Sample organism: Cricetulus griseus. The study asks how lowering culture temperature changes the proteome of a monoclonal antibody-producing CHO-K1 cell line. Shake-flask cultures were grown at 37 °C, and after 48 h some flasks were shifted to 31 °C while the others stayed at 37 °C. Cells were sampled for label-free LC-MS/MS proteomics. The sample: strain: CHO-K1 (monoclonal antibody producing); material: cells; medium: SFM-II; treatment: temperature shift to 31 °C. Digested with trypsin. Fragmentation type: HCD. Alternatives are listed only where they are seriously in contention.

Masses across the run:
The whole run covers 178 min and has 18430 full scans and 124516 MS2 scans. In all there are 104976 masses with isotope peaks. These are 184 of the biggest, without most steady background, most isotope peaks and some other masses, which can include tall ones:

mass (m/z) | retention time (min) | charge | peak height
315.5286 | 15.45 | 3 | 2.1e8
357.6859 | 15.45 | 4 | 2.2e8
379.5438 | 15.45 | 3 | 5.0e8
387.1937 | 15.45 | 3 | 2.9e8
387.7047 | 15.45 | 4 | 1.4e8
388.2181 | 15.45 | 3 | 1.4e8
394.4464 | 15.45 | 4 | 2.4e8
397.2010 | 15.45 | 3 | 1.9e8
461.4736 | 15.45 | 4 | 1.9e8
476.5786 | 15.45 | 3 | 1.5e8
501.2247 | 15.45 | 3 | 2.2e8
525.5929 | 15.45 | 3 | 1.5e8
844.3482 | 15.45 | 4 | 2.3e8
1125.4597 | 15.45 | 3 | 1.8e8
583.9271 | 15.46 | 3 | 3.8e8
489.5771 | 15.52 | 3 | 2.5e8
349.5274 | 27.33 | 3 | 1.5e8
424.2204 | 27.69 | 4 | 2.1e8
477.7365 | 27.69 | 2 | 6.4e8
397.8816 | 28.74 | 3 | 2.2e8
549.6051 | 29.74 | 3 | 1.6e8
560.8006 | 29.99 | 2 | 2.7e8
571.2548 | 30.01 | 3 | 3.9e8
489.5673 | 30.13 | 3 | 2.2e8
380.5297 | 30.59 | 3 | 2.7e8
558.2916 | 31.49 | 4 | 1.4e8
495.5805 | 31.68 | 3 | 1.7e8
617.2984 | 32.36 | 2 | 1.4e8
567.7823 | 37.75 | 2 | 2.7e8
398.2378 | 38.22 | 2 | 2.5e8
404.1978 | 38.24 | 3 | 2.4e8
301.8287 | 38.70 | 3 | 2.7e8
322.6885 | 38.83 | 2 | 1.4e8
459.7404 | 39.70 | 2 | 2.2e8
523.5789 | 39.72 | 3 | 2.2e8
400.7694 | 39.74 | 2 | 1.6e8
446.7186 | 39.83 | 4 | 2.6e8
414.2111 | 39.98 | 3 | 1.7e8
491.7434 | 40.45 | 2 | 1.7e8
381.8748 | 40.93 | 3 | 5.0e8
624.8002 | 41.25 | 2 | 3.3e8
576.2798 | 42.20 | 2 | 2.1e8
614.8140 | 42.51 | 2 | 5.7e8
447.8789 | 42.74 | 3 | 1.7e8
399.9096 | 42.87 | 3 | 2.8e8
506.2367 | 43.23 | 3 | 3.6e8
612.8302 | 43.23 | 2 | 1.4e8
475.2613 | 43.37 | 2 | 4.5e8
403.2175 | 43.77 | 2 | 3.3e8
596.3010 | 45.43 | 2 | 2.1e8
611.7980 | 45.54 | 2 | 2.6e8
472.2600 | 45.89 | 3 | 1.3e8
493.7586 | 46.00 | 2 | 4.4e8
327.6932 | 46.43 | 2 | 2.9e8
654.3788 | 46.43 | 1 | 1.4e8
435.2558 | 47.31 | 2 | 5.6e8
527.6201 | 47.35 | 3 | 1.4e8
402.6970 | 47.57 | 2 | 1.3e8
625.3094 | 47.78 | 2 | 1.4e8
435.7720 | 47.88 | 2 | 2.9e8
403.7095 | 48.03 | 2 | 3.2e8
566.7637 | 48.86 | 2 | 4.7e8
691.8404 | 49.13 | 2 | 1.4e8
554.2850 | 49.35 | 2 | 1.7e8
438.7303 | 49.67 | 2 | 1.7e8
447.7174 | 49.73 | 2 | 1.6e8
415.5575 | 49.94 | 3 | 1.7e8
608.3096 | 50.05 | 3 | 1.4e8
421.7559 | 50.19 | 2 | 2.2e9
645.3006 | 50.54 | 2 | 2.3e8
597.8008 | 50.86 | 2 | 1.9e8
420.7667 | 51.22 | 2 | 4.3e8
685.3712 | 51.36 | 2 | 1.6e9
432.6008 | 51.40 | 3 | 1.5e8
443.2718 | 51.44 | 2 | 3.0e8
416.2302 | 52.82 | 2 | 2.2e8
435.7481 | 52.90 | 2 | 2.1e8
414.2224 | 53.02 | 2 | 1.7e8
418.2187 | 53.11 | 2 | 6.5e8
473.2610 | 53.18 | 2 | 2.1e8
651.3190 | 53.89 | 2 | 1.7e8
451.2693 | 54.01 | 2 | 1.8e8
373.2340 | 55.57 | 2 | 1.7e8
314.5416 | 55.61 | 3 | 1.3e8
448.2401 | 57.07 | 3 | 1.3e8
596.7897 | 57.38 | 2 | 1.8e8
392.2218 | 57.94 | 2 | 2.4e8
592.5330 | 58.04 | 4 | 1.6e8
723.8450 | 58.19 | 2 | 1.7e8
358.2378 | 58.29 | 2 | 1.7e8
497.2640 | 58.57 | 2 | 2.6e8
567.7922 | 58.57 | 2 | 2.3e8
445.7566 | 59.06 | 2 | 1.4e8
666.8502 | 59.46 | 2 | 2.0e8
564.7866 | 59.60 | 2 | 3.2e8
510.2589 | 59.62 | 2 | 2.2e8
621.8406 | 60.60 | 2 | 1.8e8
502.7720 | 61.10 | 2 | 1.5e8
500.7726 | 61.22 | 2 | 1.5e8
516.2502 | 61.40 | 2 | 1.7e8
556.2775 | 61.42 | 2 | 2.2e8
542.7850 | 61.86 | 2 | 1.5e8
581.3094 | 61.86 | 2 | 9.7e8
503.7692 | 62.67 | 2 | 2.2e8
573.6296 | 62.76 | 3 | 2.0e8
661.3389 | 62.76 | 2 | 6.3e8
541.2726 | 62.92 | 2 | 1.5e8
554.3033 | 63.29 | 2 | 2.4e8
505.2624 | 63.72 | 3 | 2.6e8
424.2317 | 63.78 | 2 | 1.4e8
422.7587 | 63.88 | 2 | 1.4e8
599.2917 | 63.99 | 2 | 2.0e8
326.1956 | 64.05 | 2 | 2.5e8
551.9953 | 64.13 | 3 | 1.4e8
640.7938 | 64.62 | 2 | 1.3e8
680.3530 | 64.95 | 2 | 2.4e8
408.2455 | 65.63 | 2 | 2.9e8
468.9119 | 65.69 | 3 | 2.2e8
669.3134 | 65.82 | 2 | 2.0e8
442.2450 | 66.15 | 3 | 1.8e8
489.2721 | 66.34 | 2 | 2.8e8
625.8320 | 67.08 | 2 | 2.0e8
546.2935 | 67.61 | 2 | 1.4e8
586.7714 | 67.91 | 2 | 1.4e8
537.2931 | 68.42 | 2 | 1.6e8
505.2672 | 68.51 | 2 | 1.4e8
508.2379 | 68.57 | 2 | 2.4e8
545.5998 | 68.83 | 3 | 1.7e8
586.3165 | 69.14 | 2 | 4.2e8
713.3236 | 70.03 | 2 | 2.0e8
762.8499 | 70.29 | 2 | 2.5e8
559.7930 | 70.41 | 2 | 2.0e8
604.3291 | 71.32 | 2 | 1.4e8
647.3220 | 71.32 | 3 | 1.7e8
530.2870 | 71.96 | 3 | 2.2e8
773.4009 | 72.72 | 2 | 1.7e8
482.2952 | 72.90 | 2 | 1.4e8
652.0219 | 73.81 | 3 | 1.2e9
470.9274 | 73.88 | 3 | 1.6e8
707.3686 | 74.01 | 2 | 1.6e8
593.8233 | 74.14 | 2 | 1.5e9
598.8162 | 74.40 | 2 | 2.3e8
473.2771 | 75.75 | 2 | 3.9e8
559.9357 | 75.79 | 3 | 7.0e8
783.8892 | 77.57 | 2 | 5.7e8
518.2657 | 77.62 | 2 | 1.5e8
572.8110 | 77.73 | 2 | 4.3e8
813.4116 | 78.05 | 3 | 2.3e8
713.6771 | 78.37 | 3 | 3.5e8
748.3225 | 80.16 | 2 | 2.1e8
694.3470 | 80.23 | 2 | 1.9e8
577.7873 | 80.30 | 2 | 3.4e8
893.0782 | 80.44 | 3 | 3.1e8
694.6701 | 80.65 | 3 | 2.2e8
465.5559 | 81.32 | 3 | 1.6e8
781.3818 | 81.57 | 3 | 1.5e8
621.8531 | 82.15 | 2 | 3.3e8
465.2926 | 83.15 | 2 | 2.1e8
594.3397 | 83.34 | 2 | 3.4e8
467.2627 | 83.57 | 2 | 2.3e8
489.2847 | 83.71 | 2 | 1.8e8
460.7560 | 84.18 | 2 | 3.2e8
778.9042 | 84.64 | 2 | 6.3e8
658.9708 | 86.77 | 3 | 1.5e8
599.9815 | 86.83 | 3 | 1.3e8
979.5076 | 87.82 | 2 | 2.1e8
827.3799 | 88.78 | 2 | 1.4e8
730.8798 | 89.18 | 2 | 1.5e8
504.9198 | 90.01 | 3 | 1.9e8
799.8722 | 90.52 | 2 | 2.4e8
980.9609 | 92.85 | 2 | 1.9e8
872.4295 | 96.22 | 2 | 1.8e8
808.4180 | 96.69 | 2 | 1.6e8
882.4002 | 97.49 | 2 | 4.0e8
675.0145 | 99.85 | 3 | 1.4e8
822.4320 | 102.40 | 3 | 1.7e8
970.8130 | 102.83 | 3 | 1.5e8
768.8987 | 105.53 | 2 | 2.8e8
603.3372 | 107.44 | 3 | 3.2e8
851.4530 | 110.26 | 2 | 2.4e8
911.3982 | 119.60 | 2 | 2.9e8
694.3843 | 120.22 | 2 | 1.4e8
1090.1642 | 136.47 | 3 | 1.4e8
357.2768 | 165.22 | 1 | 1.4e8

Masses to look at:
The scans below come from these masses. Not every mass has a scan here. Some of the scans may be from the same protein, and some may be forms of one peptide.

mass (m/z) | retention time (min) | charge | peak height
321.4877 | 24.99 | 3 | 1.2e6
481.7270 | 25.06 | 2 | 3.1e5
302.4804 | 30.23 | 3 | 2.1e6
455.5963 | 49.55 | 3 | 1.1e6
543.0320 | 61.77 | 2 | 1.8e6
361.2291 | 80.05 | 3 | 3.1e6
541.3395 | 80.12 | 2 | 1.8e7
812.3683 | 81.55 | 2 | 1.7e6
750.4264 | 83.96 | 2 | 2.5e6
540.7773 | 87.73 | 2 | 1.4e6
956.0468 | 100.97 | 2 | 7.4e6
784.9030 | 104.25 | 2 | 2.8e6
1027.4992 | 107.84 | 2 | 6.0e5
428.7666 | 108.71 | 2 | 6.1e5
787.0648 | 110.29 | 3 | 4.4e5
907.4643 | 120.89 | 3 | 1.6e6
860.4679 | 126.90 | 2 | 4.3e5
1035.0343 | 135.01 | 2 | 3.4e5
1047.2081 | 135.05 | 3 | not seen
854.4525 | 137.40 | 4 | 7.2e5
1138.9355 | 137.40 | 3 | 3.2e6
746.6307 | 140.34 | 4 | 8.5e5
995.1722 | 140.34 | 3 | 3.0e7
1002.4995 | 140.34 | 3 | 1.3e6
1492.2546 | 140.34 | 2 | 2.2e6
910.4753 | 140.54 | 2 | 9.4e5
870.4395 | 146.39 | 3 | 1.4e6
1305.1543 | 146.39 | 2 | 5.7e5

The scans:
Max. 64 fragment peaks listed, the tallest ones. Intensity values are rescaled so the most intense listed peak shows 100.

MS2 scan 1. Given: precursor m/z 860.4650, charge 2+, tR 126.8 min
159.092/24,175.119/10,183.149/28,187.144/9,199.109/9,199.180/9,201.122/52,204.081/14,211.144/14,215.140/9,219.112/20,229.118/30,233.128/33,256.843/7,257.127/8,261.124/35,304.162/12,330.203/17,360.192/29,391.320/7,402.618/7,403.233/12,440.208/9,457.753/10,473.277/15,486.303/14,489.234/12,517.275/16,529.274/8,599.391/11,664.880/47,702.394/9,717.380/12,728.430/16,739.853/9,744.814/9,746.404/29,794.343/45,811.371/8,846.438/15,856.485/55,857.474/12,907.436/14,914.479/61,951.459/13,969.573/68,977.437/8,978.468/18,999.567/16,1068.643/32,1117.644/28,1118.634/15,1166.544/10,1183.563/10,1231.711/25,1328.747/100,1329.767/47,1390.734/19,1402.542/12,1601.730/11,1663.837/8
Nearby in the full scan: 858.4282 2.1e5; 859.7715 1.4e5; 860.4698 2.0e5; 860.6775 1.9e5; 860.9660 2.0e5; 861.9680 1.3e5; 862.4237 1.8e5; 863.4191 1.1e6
Fragment matches: {"y3": 330.203, "y4": 486.303, "y5": 599.391, "y6": 728.430, "y7": 856.485, "y8": 969.573, "y9": 1068.643, "y10": 1231.711, "y11": 1328.747, "y11++": 664.880, "y12++": 746.404, "b2": 229.118, "b4": 489.234, "b11": 1390.734, "y2-H2O": 215.140, "b7-H2O": 846.438, "a2": 201.122, "internal-PT": 199.109, "internal-YP-CO": 233.128, "internal-YP": 261.124, "internal-PYV": 360.192, "internal-PYVI": 473.277}
Peptide call: DIYPYVIQELRPTL (confidence 99%)
From: Cytochrome c oxidase subunit 5A, mitochondrial (LOC100765757, A0A3L7HNP1)

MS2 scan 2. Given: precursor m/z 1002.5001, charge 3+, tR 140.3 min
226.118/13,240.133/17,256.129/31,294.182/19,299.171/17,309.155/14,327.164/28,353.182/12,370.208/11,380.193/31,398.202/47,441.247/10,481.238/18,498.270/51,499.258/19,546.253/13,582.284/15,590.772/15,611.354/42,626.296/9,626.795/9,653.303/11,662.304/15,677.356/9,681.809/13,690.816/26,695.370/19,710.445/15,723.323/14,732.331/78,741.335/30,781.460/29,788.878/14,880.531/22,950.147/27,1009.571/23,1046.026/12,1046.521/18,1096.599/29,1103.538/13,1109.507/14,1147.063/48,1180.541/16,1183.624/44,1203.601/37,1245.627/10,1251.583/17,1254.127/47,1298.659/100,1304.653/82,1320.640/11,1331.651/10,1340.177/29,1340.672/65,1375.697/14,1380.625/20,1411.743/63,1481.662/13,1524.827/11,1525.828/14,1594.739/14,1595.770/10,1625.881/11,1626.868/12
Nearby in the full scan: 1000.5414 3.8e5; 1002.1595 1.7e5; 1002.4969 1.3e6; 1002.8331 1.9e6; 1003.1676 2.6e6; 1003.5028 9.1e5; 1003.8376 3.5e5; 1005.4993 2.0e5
Fragment matches: {"y2": 294.182, "y3": 441.247, "y4": 498.270, "y5": 611.354, "y7": 781.460, "y8": 880.531, "y9": 1009.571, "y10": 1096.599, "y11": 1183.624, "y12": 1298.659, "y13": 1411.743, "y14": 1524.827, "y15": 1625.881, "y21++": 1103.538, "y22++": 1147.063, "y23++": 1203.601, "y24++": 1254.127, "y25++": 1304.653, "y26++": 1340.177, "y27++": 1375.697, "b3": 256.129, "b4": 327.164, "b5": 398.202, "b12": 1109.507, "b13": 1180.541, "b14": 1251.583, "b15": 1380.625, "b16": 1481.662, "b17": 1594.739, "y24-NH3++": 1245.627, "y26-NH3++": 1331.651, "b4-H2O": 309.155, "b5-H2O": 380.193, "b6-H2O": 481.238, "b7-H2O": 582.284, "b8-H2O": 695.370, "a4": 299.171, "a5": 370.208, "internal-GPA": 226.118, "internal-PAA": 240.133, "y26++ M+1": 1340.672, "y14 M+1": 1525.828}
Peptide call: TGPAATTLSDTAAAETLIDSSEVAVIGFFK and a sodium ion in place of a proton (+21.982 Da), position not fixed by the fragments (confidence 90%)
From: Protein disulfide-isomerase (P4HB, Q8R4U2)

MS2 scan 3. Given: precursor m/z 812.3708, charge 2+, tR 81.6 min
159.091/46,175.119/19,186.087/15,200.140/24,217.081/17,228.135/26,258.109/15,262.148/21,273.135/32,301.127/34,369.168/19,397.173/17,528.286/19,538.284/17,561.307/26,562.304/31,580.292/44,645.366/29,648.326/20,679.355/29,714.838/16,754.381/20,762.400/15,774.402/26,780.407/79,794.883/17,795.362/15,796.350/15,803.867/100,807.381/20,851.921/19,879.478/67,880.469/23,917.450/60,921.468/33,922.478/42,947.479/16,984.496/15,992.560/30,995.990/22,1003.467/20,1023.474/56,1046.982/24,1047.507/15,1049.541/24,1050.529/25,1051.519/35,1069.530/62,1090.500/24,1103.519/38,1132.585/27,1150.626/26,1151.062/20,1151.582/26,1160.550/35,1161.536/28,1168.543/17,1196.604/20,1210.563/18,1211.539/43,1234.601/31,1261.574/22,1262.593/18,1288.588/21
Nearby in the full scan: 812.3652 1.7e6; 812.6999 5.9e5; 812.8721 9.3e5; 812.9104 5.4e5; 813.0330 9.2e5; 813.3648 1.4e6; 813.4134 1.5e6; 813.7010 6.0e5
Fragment matches: {"y1": 175.119, "y2": 262.148, "y6": 645.366, "y7": 774.402, "y8": 921.468, "y9": 1050.529, "y10": 1210.563, "b2": 186.087, "b4-NH3": 397.173, "precursor-NH3++": 803.867}
Peptide call: QGDLC(+57.02)EFEGNLVSR (confidence 99%)
From: Mannosyltransferase (Alg12, A0A9J7GRB8)

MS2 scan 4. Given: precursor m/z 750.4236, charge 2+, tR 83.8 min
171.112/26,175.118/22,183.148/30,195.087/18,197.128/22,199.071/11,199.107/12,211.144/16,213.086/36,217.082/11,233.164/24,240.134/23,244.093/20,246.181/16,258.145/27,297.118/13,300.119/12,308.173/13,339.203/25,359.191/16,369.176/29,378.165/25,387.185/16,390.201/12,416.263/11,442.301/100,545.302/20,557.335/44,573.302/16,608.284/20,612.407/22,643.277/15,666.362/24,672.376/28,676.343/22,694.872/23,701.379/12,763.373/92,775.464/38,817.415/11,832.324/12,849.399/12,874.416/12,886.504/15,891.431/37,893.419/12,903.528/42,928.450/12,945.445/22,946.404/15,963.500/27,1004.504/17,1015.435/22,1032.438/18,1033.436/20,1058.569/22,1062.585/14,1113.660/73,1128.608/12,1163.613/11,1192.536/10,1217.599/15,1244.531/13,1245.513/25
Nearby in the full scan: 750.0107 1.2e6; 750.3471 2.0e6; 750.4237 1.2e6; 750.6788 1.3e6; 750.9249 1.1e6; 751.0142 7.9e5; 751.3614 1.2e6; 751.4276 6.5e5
Fragment matches: {"y2": 246.181, "y4": 442.301, "y6": 612.407, "y7": 775.464, "y8": 903.528, "y10": 1113.660, "y10++": 557.335, "b2": 171.112, "b3": 258.145, "b4": 387.185, "y8-NH3": 886.504, "b3-H2O": 240.134, "b4-H2O": 369.176, "a4": 359.191, "internal-PIQ": 339.203, "internal-PIQYA": 573.302}
Peptide call: LGSEPIQYAVPVVK (confidence 99%)
From: Unconventional myosin-Ic (Myo1c, A0A8C2M4C8)

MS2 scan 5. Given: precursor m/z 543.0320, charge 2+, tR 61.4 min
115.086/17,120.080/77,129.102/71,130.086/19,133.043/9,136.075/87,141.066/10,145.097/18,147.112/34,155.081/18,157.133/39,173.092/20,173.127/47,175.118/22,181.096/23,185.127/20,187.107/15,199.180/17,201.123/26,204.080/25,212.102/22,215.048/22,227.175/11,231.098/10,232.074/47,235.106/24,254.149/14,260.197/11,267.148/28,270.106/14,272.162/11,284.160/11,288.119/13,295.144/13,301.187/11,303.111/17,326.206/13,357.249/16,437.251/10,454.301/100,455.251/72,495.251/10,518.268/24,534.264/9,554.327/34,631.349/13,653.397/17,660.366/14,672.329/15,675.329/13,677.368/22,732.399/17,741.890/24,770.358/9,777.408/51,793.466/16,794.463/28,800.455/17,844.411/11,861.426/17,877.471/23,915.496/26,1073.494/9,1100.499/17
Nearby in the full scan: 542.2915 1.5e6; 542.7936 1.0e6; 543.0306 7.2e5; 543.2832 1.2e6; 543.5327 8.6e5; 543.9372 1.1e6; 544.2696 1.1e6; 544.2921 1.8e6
Fragment matches: none made
Peptide call: unidentified

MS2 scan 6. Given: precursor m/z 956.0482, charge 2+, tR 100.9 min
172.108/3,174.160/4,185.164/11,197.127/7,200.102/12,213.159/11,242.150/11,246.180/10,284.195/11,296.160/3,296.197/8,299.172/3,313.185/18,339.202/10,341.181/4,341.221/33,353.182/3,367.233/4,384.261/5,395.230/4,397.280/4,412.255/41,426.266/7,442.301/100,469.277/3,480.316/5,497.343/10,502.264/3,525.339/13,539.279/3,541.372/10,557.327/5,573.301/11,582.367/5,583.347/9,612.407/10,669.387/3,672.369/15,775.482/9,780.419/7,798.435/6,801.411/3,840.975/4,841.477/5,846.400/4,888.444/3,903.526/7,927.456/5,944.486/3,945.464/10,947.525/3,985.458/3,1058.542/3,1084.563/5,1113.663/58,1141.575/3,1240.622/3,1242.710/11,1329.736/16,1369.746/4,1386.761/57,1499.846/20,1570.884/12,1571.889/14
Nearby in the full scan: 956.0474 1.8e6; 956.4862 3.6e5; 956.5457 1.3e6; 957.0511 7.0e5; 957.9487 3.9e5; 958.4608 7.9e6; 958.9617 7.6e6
Against scan 4, this peptide measures about 411.25 Da heavier. The peaks in common include scan 4's y2, y4, y6, y7, y8 and y10. Moved by the same mass: that scan's b2 to 582.367 (b6 here), b3 to 669.387 (b7 here), b4 to 798.435 (b8 here).
Fragment matches: {"y2": 246.180, "y4": 442.301, "y5": 541.372, "y6": 612.407, "y7": 775.482, "y8": 903.526, "y10": 1113.663, "y11": 1242.710, "y12": 1329.736, "y13": 1386.761, "y14": 1499.846, "y15": 1570.884, "b2": 213.159, "b3": 341.221, "b4": 412.255, "b5": 525.339, "b6": 582.367, "b7": 669.387, "b8": 798.435, "y13-NH3": 1369.746, "y16-H2O++": 840.975, "b4-NH3": 395.230, "b8-H2O": 780.419, "a2": 185.164, "a4": 384.261, "a5": 497.343, "precursor-NH3++": 947.525, "internal-QA-CO": 172.108, "internal-VP": 197.127, "internal-QA": 200.102, "internal-LQ": 242.150, "internal-VPV": 296.197, "internal-LQA": 313.185, "internal-PIQ": 339.202, "internal-AVPV": 367.233, "internal-PIQY": 502.264, "internal-PIQYA": 573.301, "internal-PIQYAV": 672.369, "y16-H2O++ M+1": 841.477, "y15 M+1": 1571.889}
Peptide call: VLQALGSEPIQYAVPVVK (confidence 99%)
From: Unconventional myosin-Ic (Myo1c, A0A8C2M4C8)

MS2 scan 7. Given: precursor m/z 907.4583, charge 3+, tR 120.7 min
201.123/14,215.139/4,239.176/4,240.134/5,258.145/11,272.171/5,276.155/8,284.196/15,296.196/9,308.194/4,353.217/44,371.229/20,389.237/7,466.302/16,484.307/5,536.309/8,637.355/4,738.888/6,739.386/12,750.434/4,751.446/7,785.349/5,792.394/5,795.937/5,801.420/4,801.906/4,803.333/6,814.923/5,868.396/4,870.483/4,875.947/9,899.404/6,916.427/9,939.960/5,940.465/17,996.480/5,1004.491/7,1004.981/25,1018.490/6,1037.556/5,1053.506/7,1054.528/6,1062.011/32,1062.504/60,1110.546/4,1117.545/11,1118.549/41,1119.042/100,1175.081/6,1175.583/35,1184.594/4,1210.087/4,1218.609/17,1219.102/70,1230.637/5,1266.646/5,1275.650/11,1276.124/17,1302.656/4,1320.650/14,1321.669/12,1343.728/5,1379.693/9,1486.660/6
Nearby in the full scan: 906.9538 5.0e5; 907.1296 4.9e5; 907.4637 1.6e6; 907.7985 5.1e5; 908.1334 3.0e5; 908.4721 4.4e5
Fragment matches: none made
Peptide call: not identified

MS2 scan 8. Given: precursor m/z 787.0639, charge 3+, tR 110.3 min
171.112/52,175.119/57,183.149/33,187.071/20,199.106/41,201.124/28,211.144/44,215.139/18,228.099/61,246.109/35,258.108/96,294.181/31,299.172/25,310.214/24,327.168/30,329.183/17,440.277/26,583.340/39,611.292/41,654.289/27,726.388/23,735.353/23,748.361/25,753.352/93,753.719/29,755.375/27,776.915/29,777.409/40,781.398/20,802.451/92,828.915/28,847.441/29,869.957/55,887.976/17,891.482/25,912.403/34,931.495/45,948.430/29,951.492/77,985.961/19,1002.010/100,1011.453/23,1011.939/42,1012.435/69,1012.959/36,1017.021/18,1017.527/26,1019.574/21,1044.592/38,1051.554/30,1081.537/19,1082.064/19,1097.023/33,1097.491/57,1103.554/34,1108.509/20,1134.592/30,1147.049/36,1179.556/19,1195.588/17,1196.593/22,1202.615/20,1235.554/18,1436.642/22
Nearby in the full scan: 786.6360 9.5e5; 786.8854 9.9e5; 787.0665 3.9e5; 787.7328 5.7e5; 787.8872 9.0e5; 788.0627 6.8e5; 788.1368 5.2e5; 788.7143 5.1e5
Fragment matches: {"y1": 175.119, "y7": 891.482, "y8": 1019.574, "y9": 1134.592, "y12++": 726.388, "y13++": 776.915, "y15++": 869.957, "y16++": 951.492, "y17++": 1002.010, "y18++": 1051.554, "b3": 258.108, "precursor-NH3+++": 781.398}
Peptide call: AGEVTYSVTGFLDKNNDLLFR (confidence 99%)
From: Unconventional myosin-Ic (Myo1c, A0A8C2M4C8)

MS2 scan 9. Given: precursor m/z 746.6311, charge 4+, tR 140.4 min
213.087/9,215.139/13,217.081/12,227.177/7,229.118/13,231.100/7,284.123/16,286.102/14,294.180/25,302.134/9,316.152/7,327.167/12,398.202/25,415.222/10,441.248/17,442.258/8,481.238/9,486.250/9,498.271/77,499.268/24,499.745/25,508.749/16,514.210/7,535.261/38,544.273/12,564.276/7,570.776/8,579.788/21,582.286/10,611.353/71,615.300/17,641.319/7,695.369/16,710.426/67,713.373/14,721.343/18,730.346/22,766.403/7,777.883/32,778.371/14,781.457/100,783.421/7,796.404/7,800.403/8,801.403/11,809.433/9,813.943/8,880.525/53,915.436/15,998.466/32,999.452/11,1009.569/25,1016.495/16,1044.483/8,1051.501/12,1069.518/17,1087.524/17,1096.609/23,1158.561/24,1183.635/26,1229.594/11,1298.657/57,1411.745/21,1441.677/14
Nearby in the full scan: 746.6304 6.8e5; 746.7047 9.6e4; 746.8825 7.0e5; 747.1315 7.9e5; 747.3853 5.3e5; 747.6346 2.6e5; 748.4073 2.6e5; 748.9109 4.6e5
Relative to scan 2, the neutral mass is about 21.98 Da lighter. Recurring here: that scan's y5, y7, y8, y9, y10, y11, y12 and y13. Moved by the same mass: that scan's b12 to 1087.524, b13 to 1158.561, b14 to 1229.594.
Fragment matches: {"y2": 294.180, "y3": 441.248, "y4": 498.271, "y5": 611.353, "y6": 710.426, "y7": 781.457, "y8": 880.525, "y9": 1009.569, "y10": 1096.609, "y11": 1183.635, "y12": 1298.657, "y13": 1411.745, "b4": 327.167, "b5": 398.202, "b8": 713.373, "b9": 800.403, "b10": 915.436, "b11": 1016.495, "b12": 1087.524, "b13": 1158.561, "b14": 1229.594, "y12-NH3++": 641.319, "b6-H2O": 481.238, "b7-H2O": 582.286, "b8-H2O": 695.369, "b11-H2O": 998.466, "b12-H2O": 1069.518, "b16-H2O": 1441.677, "internal-TL": 215.139, "internal-DT": 217.081, "internal-LI": 227.177, "internal-ID": 229.118, "internal-AET-H2O": 284.123, "internal-AET": 302.134, "internal-LSD": 316.152}
Peptide call: TGPAATTLSDTAAAETLIDSSEVAVIGFFK (confidence 99%)
From: Protein disulfide-isomerase (P4HB, Q8R4U2)

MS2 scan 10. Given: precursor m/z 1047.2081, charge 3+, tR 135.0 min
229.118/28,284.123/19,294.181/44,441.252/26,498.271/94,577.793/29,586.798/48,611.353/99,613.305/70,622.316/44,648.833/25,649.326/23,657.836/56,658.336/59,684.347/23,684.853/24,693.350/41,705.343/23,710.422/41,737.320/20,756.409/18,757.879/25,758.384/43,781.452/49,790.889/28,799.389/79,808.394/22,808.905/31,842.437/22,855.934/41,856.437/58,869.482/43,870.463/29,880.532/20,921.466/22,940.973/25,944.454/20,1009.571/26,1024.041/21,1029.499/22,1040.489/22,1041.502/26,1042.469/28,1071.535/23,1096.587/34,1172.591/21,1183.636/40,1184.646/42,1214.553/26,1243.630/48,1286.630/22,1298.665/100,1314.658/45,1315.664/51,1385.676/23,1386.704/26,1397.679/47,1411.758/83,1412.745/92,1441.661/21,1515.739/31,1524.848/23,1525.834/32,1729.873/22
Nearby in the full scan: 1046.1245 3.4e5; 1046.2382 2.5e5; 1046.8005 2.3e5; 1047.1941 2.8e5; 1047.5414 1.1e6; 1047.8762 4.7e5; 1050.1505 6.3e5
Relative to scan 9, the neutral mass is about 156.11 Da heavier. The peaks in common include that scan's y6, y7, y8, y9, y10, y11, y12 and y13. Moved by the same mass: scan 9's b8 to 869.482 (b9 here), b10 to 1071.535 (b11 here), b11 to 1172.591 (b12 here), b12 to 1243.630 (b13 here), b13 to 1314.658 (b14 here).
Fragment matches: {"y2": 294.181, "y3": 441.252, "y4": 498.271, "y5": 611.353, "y6": 710.422, "y7": 781.452, "y8": 880.532, "y9": 1009.571, "y10": 1096.587, "y11": 1183.636, "y12": 1298.665, "y13": 1411.758, "y14": 1524.848, "b8": 756.409, "b9": 869.482, "b11": 1071.535, "b12": 1172.591, "b12++": 586.798, "b13": 1243.630, "b13++": 622.316, "b14": 1314.658, "b14++": 657.836, "b15": 1385.676, "b15++": 693.350, "b16++": 757.879, "b17++": 808.394, "b19++": 921.466, "b12-H2O++": 577.793, "b13-H2O++": 613.305, "b14-H2O++": 648.833, "b14-NH3++": 649.326, "b15-H2O++": 684.347, "b15-NH3++": 684.853, "b17-H2O++": 799.389, "b18-H2O++": 855.934, "b18-NH3++": 856.437, "internal-ID": 229.118, "b14++ M+1": 658.336, "b16++ M+1": 758.384, "y11 M+1": 1184.646, "b14 M+1": 1315.664}
Peptide call: RTGPAATTLSDTAAAETLIDSSEVAVIGFFK (confidence 99%)
From: Protein disulfide-isomerase (P4HB, Q8R4U2)

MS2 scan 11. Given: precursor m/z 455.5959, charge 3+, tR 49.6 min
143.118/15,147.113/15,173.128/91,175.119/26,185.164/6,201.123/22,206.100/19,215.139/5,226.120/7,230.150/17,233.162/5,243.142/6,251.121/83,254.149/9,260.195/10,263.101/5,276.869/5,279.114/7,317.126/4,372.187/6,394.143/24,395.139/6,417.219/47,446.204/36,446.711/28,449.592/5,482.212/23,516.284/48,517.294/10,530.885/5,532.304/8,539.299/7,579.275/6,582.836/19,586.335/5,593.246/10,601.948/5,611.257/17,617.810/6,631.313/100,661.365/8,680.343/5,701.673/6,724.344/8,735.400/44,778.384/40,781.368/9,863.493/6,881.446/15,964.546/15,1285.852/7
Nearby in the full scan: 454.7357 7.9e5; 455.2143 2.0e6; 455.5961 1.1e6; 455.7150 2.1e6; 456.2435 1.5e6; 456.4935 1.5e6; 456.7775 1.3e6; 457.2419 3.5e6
Fragment matches: {"y1": 147.113, "y7": 735.400, "y8": 863.493, "y9": 964.546, "y10++": 532.304, "y11++": 582.836, "b2": 201.123, "a2": 173.128, "precursor-H2O+++": 449.592}
Peptide call: TVTVTKPTGVSFK (confidence 99%)
From: CCR4-NOT transcription complex subunit 1 isoform 1 (H671_3g9300, A0A061I9G1)
Likely also present: MFDVGGQR [z=2] - y1 175.119, b2 279.114, b3 394.143, y4 417.219, y5 516.284, y6 631.313, y7 778.384

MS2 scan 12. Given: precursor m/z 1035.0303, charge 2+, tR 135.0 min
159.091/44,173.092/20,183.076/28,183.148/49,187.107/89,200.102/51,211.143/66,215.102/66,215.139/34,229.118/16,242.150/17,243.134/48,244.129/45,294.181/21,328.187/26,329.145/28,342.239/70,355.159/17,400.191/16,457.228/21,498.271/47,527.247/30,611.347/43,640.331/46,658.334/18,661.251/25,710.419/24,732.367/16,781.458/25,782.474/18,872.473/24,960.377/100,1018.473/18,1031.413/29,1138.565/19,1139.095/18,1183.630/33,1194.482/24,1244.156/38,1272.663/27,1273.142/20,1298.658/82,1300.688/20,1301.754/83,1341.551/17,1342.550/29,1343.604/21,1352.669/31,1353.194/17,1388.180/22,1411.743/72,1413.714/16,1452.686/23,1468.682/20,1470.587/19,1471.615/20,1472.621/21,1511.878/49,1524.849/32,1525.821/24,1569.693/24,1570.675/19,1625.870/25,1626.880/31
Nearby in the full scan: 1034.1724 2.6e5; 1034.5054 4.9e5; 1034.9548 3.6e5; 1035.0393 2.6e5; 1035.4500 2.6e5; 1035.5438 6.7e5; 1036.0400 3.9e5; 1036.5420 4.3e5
Against scan 9, the neutral mass is about 914.45 Da lighter. Shared peaks include that scan's y2, y4, y5, y6, y7, y11, y12 and y13.
Fragment matches: {"y2": 294.181, "y4": 498.271, "y5": 611.347, "y6": 710.419, "y7": 781.458, "y11": 1183.630, "y12": 1298.658, "y13": 1411.743, "y14": 1524.849, "y15": 1625.870, "b2": 173.092, "b3": 244.129, "b7": 658.334, "b6-H2O": 527.247, "b7-H2O": 640.331, "y15 M+1": 1626.880}
Peptide call: TAAAETLIDSSEVAVIGFFK (confidence 90%)
From: Protein disulfide-isomerase (P4HB, Q8R4U2)

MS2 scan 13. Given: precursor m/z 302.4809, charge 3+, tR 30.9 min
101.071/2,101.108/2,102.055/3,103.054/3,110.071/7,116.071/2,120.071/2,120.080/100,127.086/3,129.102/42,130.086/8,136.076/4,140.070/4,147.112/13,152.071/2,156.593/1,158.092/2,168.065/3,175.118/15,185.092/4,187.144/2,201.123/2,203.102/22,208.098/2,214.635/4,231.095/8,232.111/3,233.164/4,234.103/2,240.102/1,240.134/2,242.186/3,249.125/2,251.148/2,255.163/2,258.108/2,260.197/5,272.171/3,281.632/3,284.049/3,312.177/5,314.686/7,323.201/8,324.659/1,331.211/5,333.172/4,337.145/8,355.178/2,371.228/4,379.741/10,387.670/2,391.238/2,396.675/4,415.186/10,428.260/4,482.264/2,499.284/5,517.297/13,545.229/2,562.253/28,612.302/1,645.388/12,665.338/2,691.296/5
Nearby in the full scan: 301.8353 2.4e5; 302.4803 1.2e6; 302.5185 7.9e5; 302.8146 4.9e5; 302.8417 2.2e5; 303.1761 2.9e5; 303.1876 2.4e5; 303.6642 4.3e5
Fragment matches: {"y1": 175.118, "y2": 312.177, "y2++": 156.593, "y3": 415.186, "y3++": 208.098, "y4": 562.253, "y4++": 281.632, "y5": 691.296, "y6++": 396.675, "y1-NH3": 158.092, "y4-NH3": 545.229, "y5-H2O++": 337.145, "y6-H2O++": 387.670, "a2": 187.144, "internal-TE-CO": 203.102, "internal-TE": 231.095, "immonium E": 102.055, "immonium H": 110.071, "immonium F": 120.080}
Peptide call: ITEFCHR (confidence 99%)
From: Protein disulfide-isomerase (P4HB, Q8R4U2)

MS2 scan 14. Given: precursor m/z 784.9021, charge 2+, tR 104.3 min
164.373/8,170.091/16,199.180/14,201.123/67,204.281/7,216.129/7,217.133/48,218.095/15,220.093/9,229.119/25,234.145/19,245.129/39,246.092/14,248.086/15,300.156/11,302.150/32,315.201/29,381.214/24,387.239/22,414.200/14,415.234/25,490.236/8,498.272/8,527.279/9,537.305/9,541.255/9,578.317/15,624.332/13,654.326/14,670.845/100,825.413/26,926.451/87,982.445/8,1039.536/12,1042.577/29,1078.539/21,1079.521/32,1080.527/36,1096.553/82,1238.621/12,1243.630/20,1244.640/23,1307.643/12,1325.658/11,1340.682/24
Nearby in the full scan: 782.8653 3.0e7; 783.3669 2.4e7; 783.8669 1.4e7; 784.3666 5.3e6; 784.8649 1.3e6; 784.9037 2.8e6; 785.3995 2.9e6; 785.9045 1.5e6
Fragment matches: {"y2": 234.145, "y3": 381.214, "y5": 537.305, "y6": 624.332, "y8": 825.413, "y9": 926.451, "y10": 1039.536, "y11": 1096.553, "y12": 1243.630, "y13": 1340.682, "y13++": 670.845, "b2": 229.119, "y11-H2O": 1078.539, "y11-NH3": 1079.521, "a2": 201.123, "internal-PF-CO": 217.133, "internal-PF": 245.129, "internal-PFG": 302.150, "internal-IPFG": 415.234, "y11-NH3 M+1": 1080.527, "y12 M+1": 1244.640}
Peptide call: DIPFGITSNSGVFSK (confidence 99%)
From: Protein disulfide-isomerase (P4HB, Q8R4U2)

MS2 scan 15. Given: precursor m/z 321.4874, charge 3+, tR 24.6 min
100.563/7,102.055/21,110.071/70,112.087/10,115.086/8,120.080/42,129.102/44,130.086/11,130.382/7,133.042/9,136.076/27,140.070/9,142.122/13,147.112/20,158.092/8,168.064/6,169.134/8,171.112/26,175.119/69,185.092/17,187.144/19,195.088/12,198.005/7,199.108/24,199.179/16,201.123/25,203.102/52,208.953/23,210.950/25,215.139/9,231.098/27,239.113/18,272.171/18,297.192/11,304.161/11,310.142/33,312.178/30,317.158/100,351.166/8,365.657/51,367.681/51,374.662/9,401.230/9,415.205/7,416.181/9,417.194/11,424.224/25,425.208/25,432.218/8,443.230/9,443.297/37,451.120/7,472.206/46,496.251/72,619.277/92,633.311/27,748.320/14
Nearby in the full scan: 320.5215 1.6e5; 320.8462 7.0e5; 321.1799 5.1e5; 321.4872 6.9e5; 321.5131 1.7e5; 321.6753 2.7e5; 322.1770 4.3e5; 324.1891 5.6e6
Relative to scan 13, the neutral mass is about 57.02 Da heavier. The peaks in common include scan 13's y1 and y2. Shifted by that mass, divided by the ion's charge: that scan's y3 to 472.206, y4 to 619.277, y4++ to 310.142, y5 to 748.320.
Fragment matches: {"y1": 175.119, "y2": 312.178, "y3": 472.206, "y4": 619.277, "y4++": 310.142, "y5": 748.320, "y5++": 374.662, "b2": 215.139, "y1-NH3": 158.092, "y5-H2O++": 365.657, "y6-H2O++": 416.181, "a2": 187.144, "immonium E": 102.055, "immonium H": 110.071, "immonium R-NH3": 112.087, "immonium F": 120.080, "immonium C(cam)": 133.042}
Peptide call: ITEFC(+57.02)HR (confidence 99%)
From: Protein disulfide-isomerase (P4HB, Q8R4U2)

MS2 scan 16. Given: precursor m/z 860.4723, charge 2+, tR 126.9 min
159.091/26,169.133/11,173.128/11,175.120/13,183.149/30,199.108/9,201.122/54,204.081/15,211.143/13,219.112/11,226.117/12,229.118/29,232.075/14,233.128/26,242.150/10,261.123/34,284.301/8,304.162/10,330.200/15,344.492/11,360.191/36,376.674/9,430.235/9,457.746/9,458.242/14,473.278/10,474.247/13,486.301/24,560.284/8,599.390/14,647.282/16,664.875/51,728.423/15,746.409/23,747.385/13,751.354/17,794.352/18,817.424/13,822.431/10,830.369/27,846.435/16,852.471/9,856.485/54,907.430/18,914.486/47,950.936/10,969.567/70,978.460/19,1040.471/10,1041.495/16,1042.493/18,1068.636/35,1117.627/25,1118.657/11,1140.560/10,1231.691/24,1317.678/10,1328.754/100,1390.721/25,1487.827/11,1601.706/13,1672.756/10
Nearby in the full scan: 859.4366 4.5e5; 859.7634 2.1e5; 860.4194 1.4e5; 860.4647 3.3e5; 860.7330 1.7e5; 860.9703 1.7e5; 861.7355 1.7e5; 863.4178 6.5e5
The same precursor as scan 1 and at about the same time. Recurring here: scan 1's y6, y7, y8, y9, y10, y11, y11++ and y12++.
Fragment matches: {"y3": 330.200, "y4": 486.301, "y5": 599.390, "y6": 728.423, "y7": 856.485, "y8": 969.567, "y9": 1068.636, "y10": 1231.691, "y11": 1328.754, "y11++": 664.875, "y12++": 746.409, "b2": 229.118, "b6": 751.354, "b11": 1390.721, "b7-H2O": 846.435, "a2": 201.122, "internal-PT": 199.108, "internal-YP-CO": 233.128, "internal-IQ": 242.150, "internal-YP": 261.123, "internal-PYV": 360.191}
Peptide call: DIYPYVIQELRPTL (confidence 90%)
From: Cytochrome c oxidase subunit 5A, mitochondrial (LOC100765757, A0A3L7HNP1)

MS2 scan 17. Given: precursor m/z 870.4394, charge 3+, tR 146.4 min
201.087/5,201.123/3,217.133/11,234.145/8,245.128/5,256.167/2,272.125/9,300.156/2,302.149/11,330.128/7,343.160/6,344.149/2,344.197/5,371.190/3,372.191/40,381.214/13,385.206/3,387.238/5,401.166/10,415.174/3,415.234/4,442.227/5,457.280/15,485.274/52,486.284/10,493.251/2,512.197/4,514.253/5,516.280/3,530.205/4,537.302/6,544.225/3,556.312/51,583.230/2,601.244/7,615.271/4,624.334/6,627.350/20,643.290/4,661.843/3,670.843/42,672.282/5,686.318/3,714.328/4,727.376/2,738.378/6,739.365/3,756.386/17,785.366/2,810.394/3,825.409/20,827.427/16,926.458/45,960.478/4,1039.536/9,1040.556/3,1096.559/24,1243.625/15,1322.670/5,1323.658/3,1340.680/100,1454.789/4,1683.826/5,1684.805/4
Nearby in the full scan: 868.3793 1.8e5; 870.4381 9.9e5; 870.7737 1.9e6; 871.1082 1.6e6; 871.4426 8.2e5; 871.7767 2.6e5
Relative to scan 14, this peptide measures about 1040.51 Da heavier. Shared peaks include scan 14's y6, y8, y9, y10, y11, y12, y13 and y13++.
Fragment matches: {"y2": 234.145, "y3": 381.214, "y5": 537.302, "y6": 624.334, "y7": 738.378, "y8": 825.409, "y9": 926.458, "y10": 1039.536, "y11": 1096.559, "y12": 1243.625, "y13": 1340.680, "y13++": 670.843, "y16": 1683.826, "b3": 372.191, "b4": 485.274, "b5": 556.312, "b6": 627.350, "b7": 756.386, "b8": 827.427, "y13-H2O": 1322.670, "y13-NH3": 1323.658, "y13-H2O++": 661.843, "b7-NH3": 739.365, "b8-NH3": 810.394, "a3": 344.197, "a4": 457.280, "internal-AE": 201.087, "internal-PF-CO": 217.133, "internal-PF": 245.128, "internal-LAA": 256.167, "internal-AAE": 272.125, "internal-EAV": 300.156, "internal-PFG": 302.149, "internal-VDD": 330.128, "internal-AAEA": 343.160, "internal-AEAV": 371.190, "internal-LAAE": 385.206, "internal-AVDD": 401.166, "internal-IPFG": 415.234, "internal-PFGIT": 516.280}
Peptide call: (-17.03)-QFLLAAEAVDDIPFGITSNSGVFSK (confidence 99%)
From: Protein disulfide-isomerase (P4HB, Q8R4U2)

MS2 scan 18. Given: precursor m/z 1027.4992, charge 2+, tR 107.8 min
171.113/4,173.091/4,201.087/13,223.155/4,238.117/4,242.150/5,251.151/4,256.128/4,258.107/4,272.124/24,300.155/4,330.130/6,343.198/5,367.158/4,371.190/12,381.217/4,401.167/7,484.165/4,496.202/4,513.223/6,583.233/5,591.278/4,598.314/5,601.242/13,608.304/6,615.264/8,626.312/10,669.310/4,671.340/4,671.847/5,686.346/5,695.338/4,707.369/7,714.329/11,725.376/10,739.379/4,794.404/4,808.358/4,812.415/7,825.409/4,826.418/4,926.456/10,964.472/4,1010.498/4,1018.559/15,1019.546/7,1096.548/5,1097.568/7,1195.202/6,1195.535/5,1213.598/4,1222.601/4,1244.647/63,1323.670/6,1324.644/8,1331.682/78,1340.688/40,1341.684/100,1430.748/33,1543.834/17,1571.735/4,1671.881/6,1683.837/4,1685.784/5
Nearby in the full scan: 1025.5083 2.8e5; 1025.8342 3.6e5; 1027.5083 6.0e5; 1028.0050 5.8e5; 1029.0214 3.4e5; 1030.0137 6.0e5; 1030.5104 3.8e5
Relative to scan 14, the neutral mass is about 485.19 Da heavier. Shared peaks include that scan's y3, y8, y9, y11 and y13. Shifted by that mass: scan 14's b2 to 714.329 (b7 here).
Fragment matches: {"y3": 381.217, "y8": 825.409, "y9": 926.456, "y11": 1096.548, "y13": 1340.688, "y16": 1683.837, "b2": 201.087, "b3": 272.124, "b4": 371.190, "b6": 601.242, "b7": 714.329, "y13-NH3": 1323.670, "b6-H2O": 583.233, "a2": 173.091, "a4": 343.198, "internal-EAV": 300.155, "internal-VDD": 330.130, "internal-AVDD": 401.167, "y8 M+1": 826.418}
Peptide call: AEAVDDIPFGITSNSGVFSK (confidence 90%)
From: Protein disulfide-isomerase (P4HB, Q8R4U2)

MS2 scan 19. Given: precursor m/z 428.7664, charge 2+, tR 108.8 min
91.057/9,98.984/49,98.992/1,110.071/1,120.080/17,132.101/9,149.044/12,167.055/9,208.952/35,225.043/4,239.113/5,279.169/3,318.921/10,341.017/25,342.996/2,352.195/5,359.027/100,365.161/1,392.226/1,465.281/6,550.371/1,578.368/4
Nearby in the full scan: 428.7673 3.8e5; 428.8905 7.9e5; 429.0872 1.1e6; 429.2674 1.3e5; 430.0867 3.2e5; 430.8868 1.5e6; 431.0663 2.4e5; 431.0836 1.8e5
Fragment matches: {"y1": 132.101, "y2": 279.169, "b2": 239.113, "b3": 352.195, "b4": 465.281, "b5": 578.368, "a5": 550.371, "immonium H": 110.071, "immonium F": 120.080}
Peptide call: THILLFL (confidence 85%)
From: Protein disulfide-isomerase (P4HB, Q8R4U2)

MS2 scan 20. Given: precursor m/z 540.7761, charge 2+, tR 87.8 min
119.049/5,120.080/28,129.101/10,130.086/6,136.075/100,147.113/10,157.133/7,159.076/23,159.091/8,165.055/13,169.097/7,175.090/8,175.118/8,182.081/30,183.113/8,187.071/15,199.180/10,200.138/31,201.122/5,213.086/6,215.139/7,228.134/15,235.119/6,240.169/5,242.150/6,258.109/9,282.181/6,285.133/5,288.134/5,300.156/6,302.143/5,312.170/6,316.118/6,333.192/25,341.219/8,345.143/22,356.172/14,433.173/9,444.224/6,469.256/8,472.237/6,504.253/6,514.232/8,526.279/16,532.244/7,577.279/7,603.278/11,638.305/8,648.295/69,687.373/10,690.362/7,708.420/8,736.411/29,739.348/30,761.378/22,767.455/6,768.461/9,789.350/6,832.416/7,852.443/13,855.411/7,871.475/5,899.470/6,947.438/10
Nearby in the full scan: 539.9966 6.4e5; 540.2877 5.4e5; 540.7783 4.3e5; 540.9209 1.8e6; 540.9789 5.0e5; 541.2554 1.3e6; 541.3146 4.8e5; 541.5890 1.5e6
Fragment matches: {"y1": 182.081, "y2": 345.143, "b2": 285.133, "b3": 356.172, "b4": 469.256, "b5": 526.279, "b6++": 312.170, "b7": 736.411, "b8": 899.470, "a7": 708.420, "internal-ALG": 242.150, "immonium F": 120.080, "immonium Y": 136.075}
Peptide call: FHALGPIYY (confidence 99%)
From: Ras-related protein Rab-21 (A0A8C2QNV7)

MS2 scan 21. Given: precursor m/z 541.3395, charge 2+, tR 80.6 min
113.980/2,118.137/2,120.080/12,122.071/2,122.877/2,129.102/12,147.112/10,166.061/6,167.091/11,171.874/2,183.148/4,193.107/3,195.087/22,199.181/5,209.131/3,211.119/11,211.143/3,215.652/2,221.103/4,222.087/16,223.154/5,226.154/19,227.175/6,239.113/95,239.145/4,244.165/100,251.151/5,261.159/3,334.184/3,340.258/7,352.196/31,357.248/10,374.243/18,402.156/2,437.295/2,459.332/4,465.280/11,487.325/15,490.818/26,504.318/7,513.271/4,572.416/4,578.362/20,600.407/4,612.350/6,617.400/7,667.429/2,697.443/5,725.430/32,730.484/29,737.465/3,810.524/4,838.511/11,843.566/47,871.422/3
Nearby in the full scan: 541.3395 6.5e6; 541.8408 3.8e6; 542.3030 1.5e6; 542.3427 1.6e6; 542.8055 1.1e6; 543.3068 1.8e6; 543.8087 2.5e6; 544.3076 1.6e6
Compared with scan 19, this peptide measures about 225.15 Da heavier. Shared peaks include that scan's b2, b3, b4 and b5. Shifted by that mass: that scan's y1 to 357.248 (y3 here), y2 to 504.318 (y4 here).
Fragment matches: {"y1": 147.112, "y2": 244.165, "y3": 357.248, "y4": 504.318, "y5": 617.400, "y6": 730.484, "y7": 843.566, "y8++": 490.818, "b2": 239.113, "b3": 352.196, "b4": 465.280, "b5": 578.362, "b6": 725.430, "b7": 838.511, "y1-H2O": 129.102, "y2-H2O": 226.154, "b2-H2O": 221.103, "b3-H2O": 334.184, "a2": 211.119, "a7": 810.524, "internal-LP-CO": 183.148, "internal-IL-CO": 199.181, "internal-LP": 211.143, "internal-HI-CO": 223.154, "internal-IL": 227.175, "internal-HI": 251.151, "internal-LF": 261.159, "internal-ILL": 340.258, "internal-LLF": 374.243, "internal-ILLF": 487.325, "immonium F": 120.080}
Peptide call: THILLFLPK (confidence 99%)
From: Protein disulfide-isomerase (P4HB, Q8R4U2)

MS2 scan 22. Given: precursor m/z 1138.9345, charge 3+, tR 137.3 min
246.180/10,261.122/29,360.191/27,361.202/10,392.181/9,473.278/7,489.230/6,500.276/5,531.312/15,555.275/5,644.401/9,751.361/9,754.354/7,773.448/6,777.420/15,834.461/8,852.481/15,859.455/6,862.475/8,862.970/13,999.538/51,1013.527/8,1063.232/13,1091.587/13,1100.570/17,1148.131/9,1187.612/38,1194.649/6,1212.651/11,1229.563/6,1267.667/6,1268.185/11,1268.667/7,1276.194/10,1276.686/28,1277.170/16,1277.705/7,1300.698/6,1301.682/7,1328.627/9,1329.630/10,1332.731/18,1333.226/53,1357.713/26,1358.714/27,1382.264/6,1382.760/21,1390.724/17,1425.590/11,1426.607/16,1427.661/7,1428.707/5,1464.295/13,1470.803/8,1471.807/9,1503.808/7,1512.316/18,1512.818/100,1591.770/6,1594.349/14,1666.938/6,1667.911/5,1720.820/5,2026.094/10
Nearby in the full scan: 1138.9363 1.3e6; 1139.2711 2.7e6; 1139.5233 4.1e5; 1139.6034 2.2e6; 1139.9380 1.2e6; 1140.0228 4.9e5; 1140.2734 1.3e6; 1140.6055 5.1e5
Against scan 16, the neutral mass is about 1694.85 Da heavier. The peaks in common include that scan's b6 and b11. Shifted by that mass, divided by the ion's charge: that scan's y11++ to 1512.316 (y27++ here).
Fragment matches: {"y2": 246.180, "y3": 361.202, "y5": 531.312, "y6": 644.401, "y7": 773.448, "y9": 999.538, "y9++": 500.276, "y10": 1100.570, "y11": 1187.612, "y12": 1300.698, "y13": 1357.713, "y14": 1470.803, "y23++": 1276.194, "y24++": 1332.731, "y25++": 1382.264, "y27++": 1512.316, "b3": 392.181, "b4": 489.230, "b6": 751.361, "b11": 1390.724, "y23-NH3++": 1267.667, "y27-NH3++": 1503.808, "internal-PYV": 360.191, "internal-PYVI": 473.278, "internal-PTLNE": 555.275, "y23++ M+1": 1276.686, "y24++ M+1": 1333.226, "y13 M+1": 1358.714, "y14 M+1": 1471.807}
Peptide call: DIYPYVIQELRPTLNELGISTPEELGLDKV (confidence 99%)
From: Cytochrome c oxidase subunit 5A, mitochondrial (LOC100765757, A0A3L7HNP1)

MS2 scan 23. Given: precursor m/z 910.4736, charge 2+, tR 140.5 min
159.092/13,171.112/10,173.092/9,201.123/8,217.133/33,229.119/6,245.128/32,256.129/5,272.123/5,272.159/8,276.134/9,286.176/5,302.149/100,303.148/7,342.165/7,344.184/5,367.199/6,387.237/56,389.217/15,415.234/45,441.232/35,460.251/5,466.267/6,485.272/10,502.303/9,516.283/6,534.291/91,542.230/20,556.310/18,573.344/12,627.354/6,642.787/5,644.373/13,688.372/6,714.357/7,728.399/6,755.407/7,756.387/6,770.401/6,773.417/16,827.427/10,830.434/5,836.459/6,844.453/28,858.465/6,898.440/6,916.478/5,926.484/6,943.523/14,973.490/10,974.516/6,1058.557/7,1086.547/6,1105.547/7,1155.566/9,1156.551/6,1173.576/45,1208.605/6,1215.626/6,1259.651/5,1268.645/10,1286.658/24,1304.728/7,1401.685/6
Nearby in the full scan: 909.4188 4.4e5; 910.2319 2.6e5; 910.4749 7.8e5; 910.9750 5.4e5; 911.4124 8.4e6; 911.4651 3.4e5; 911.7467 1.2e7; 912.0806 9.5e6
Fragment matches: {"y5": 534.291, "b2": 276.134, "b3": 389.217, "b4": 502.303, "b5": 573.344, "b6": 644.373, "b7": 773.417, "b8": 844.453, "b9": 943.523, "b10": 1058.557, "b11": 1173.576, "b12": 1286.658, "y3-H2O": 272.159, "y5-H2O": 516.283, "b4-NH3": 485.272, "b5-NH3": 556.310, "b6-NH3": 627.354, "b7-H2O": 755.407, "b7-NH3": 756.387, "b8-NH3": 827.427, "b11-H2O": 1155.566, "b11-NH3": 1156.551, "b12-H2O": 1268.645, "internal-AV": 171.112, "internal-DI-CO": 201.123, "internal-PF-CO": 217.133, "internal-DI": 229.119, "internal-PF": 245.128, "internal-AAE": 272.123, "internal-PFG": 302.149, "internal-IPFG": 415.234}
Peptide call: QFLLAAEAVDDIPFGIT (confidence 99%)
From: Protein disulfide-isomerase (P4HB, Q8R4U2)

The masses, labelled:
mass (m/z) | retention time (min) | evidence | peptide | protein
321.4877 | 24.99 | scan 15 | ITEFC(+57.02)HR | P4HB
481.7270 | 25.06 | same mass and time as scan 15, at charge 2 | ITEFC(+57.02)HR | P4HB
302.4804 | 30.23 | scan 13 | ITEFCHR | P4HB
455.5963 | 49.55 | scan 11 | TVTVTKPTGVSFK | CCR4-NOT transcription complex subunit 1 isoform 1 (A0A061I9G1)
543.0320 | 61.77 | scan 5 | unknown | -
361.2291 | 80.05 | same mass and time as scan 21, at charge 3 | THILLFLPK | P4HB
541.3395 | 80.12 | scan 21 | THILLFLPK | P4HB
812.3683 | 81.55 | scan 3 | QGDLC(+57.02)EFEGNLVSR | Alg12
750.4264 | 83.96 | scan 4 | LGSEPIQYAVPVVK | Myo1c
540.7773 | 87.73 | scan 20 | FHALGPIYY | Ras-related protein Rab-21 (A0A8C2QNV7)
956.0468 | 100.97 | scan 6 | VLQALGSEPIQYAVPVVK | Myo1c
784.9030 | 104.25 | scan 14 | DIPFGITSNSGVFSK | P4HB
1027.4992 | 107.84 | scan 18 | AEAVDDIPFGITSNSGVFSK | P4HB
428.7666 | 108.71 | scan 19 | THILLFL | P4HB
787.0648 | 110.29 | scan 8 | AGEVTYSVTGFLDKNNDLLFR | Myo1c
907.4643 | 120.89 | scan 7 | unknown | -
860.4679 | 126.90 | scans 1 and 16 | DIYPYVIQELRPTL | Cytochrome c oxidase subunit 5A, mitochondrial (A0A3L7HNP1)
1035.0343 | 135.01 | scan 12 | TAAAETLIDSSEVAVIGFFK | P4HB
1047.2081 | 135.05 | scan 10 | RTGPAATTLSDTAAAETLIDSSEVAVIGFFK | P4HB
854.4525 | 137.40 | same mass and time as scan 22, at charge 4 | DIYPYVIQELRPTLNELGISTPEELGLDKV | Cytochrome c oxidase subunit 5A, mitochondrial (A0A3L7HNP1)
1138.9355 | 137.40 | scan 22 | DIYPYVIQELRPTLNELGISTPEELGLDKV | Cytochrome c oxidase subunit 5A, mitochondrial (A0A3L7HNP1)
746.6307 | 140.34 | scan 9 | TGPAATTLSDTAAAETLIDSSEVAVIGFFK | P4HB
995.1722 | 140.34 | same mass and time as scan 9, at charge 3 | TGPAATTLSDTAAAETLIDSSEVAVIGFFK | P4HB
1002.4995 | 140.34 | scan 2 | TGPAATTLSDTAAAETLIDSSEVAVIGFFK with a sodium ion in place of a proton (+21.982 Da); the site is not settled | P4HB
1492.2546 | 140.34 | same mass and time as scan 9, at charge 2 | TGPAATTLSDTAAAETLIDSSEVAVIGFFK | P4HB
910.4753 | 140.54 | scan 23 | QFLLAAEAVDDIPFGIT | P4HB
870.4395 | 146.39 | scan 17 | (-17.03)-QFLLAAEAVDDIPFGITSNSGVFSK | P4HB
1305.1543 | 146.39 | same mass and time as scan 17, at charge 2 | (-17.03)-QFLLAAEAVDDIPFGITSNSGVFSK | P4HB

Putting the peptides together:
- Scans 1, 16 and 22: 2 peptides of Cytochrome c oxidase subunit 5A, mitochondrial (LOC100765757, A0A3L7HNP1). These scans cover residues 117-146 of its 146 residues.
- Scans 2, 9, 10, 12, 13, 14, 15, 17, 18, 19, 21 and 23: 10 peptides of Protein disulfide-isomerase (P4HB, Q8R4U2). These scans cover residues 134-164, 173-197, 257-265 and 341-347 of its 509 residues.
- Scans 4, 6 and 8: 3 peptides of Unconventional myosin-Ic (Myo1c, A0A8C2M4C8). These scans cover residues 548-568 and 910-927 of its 1063 residues.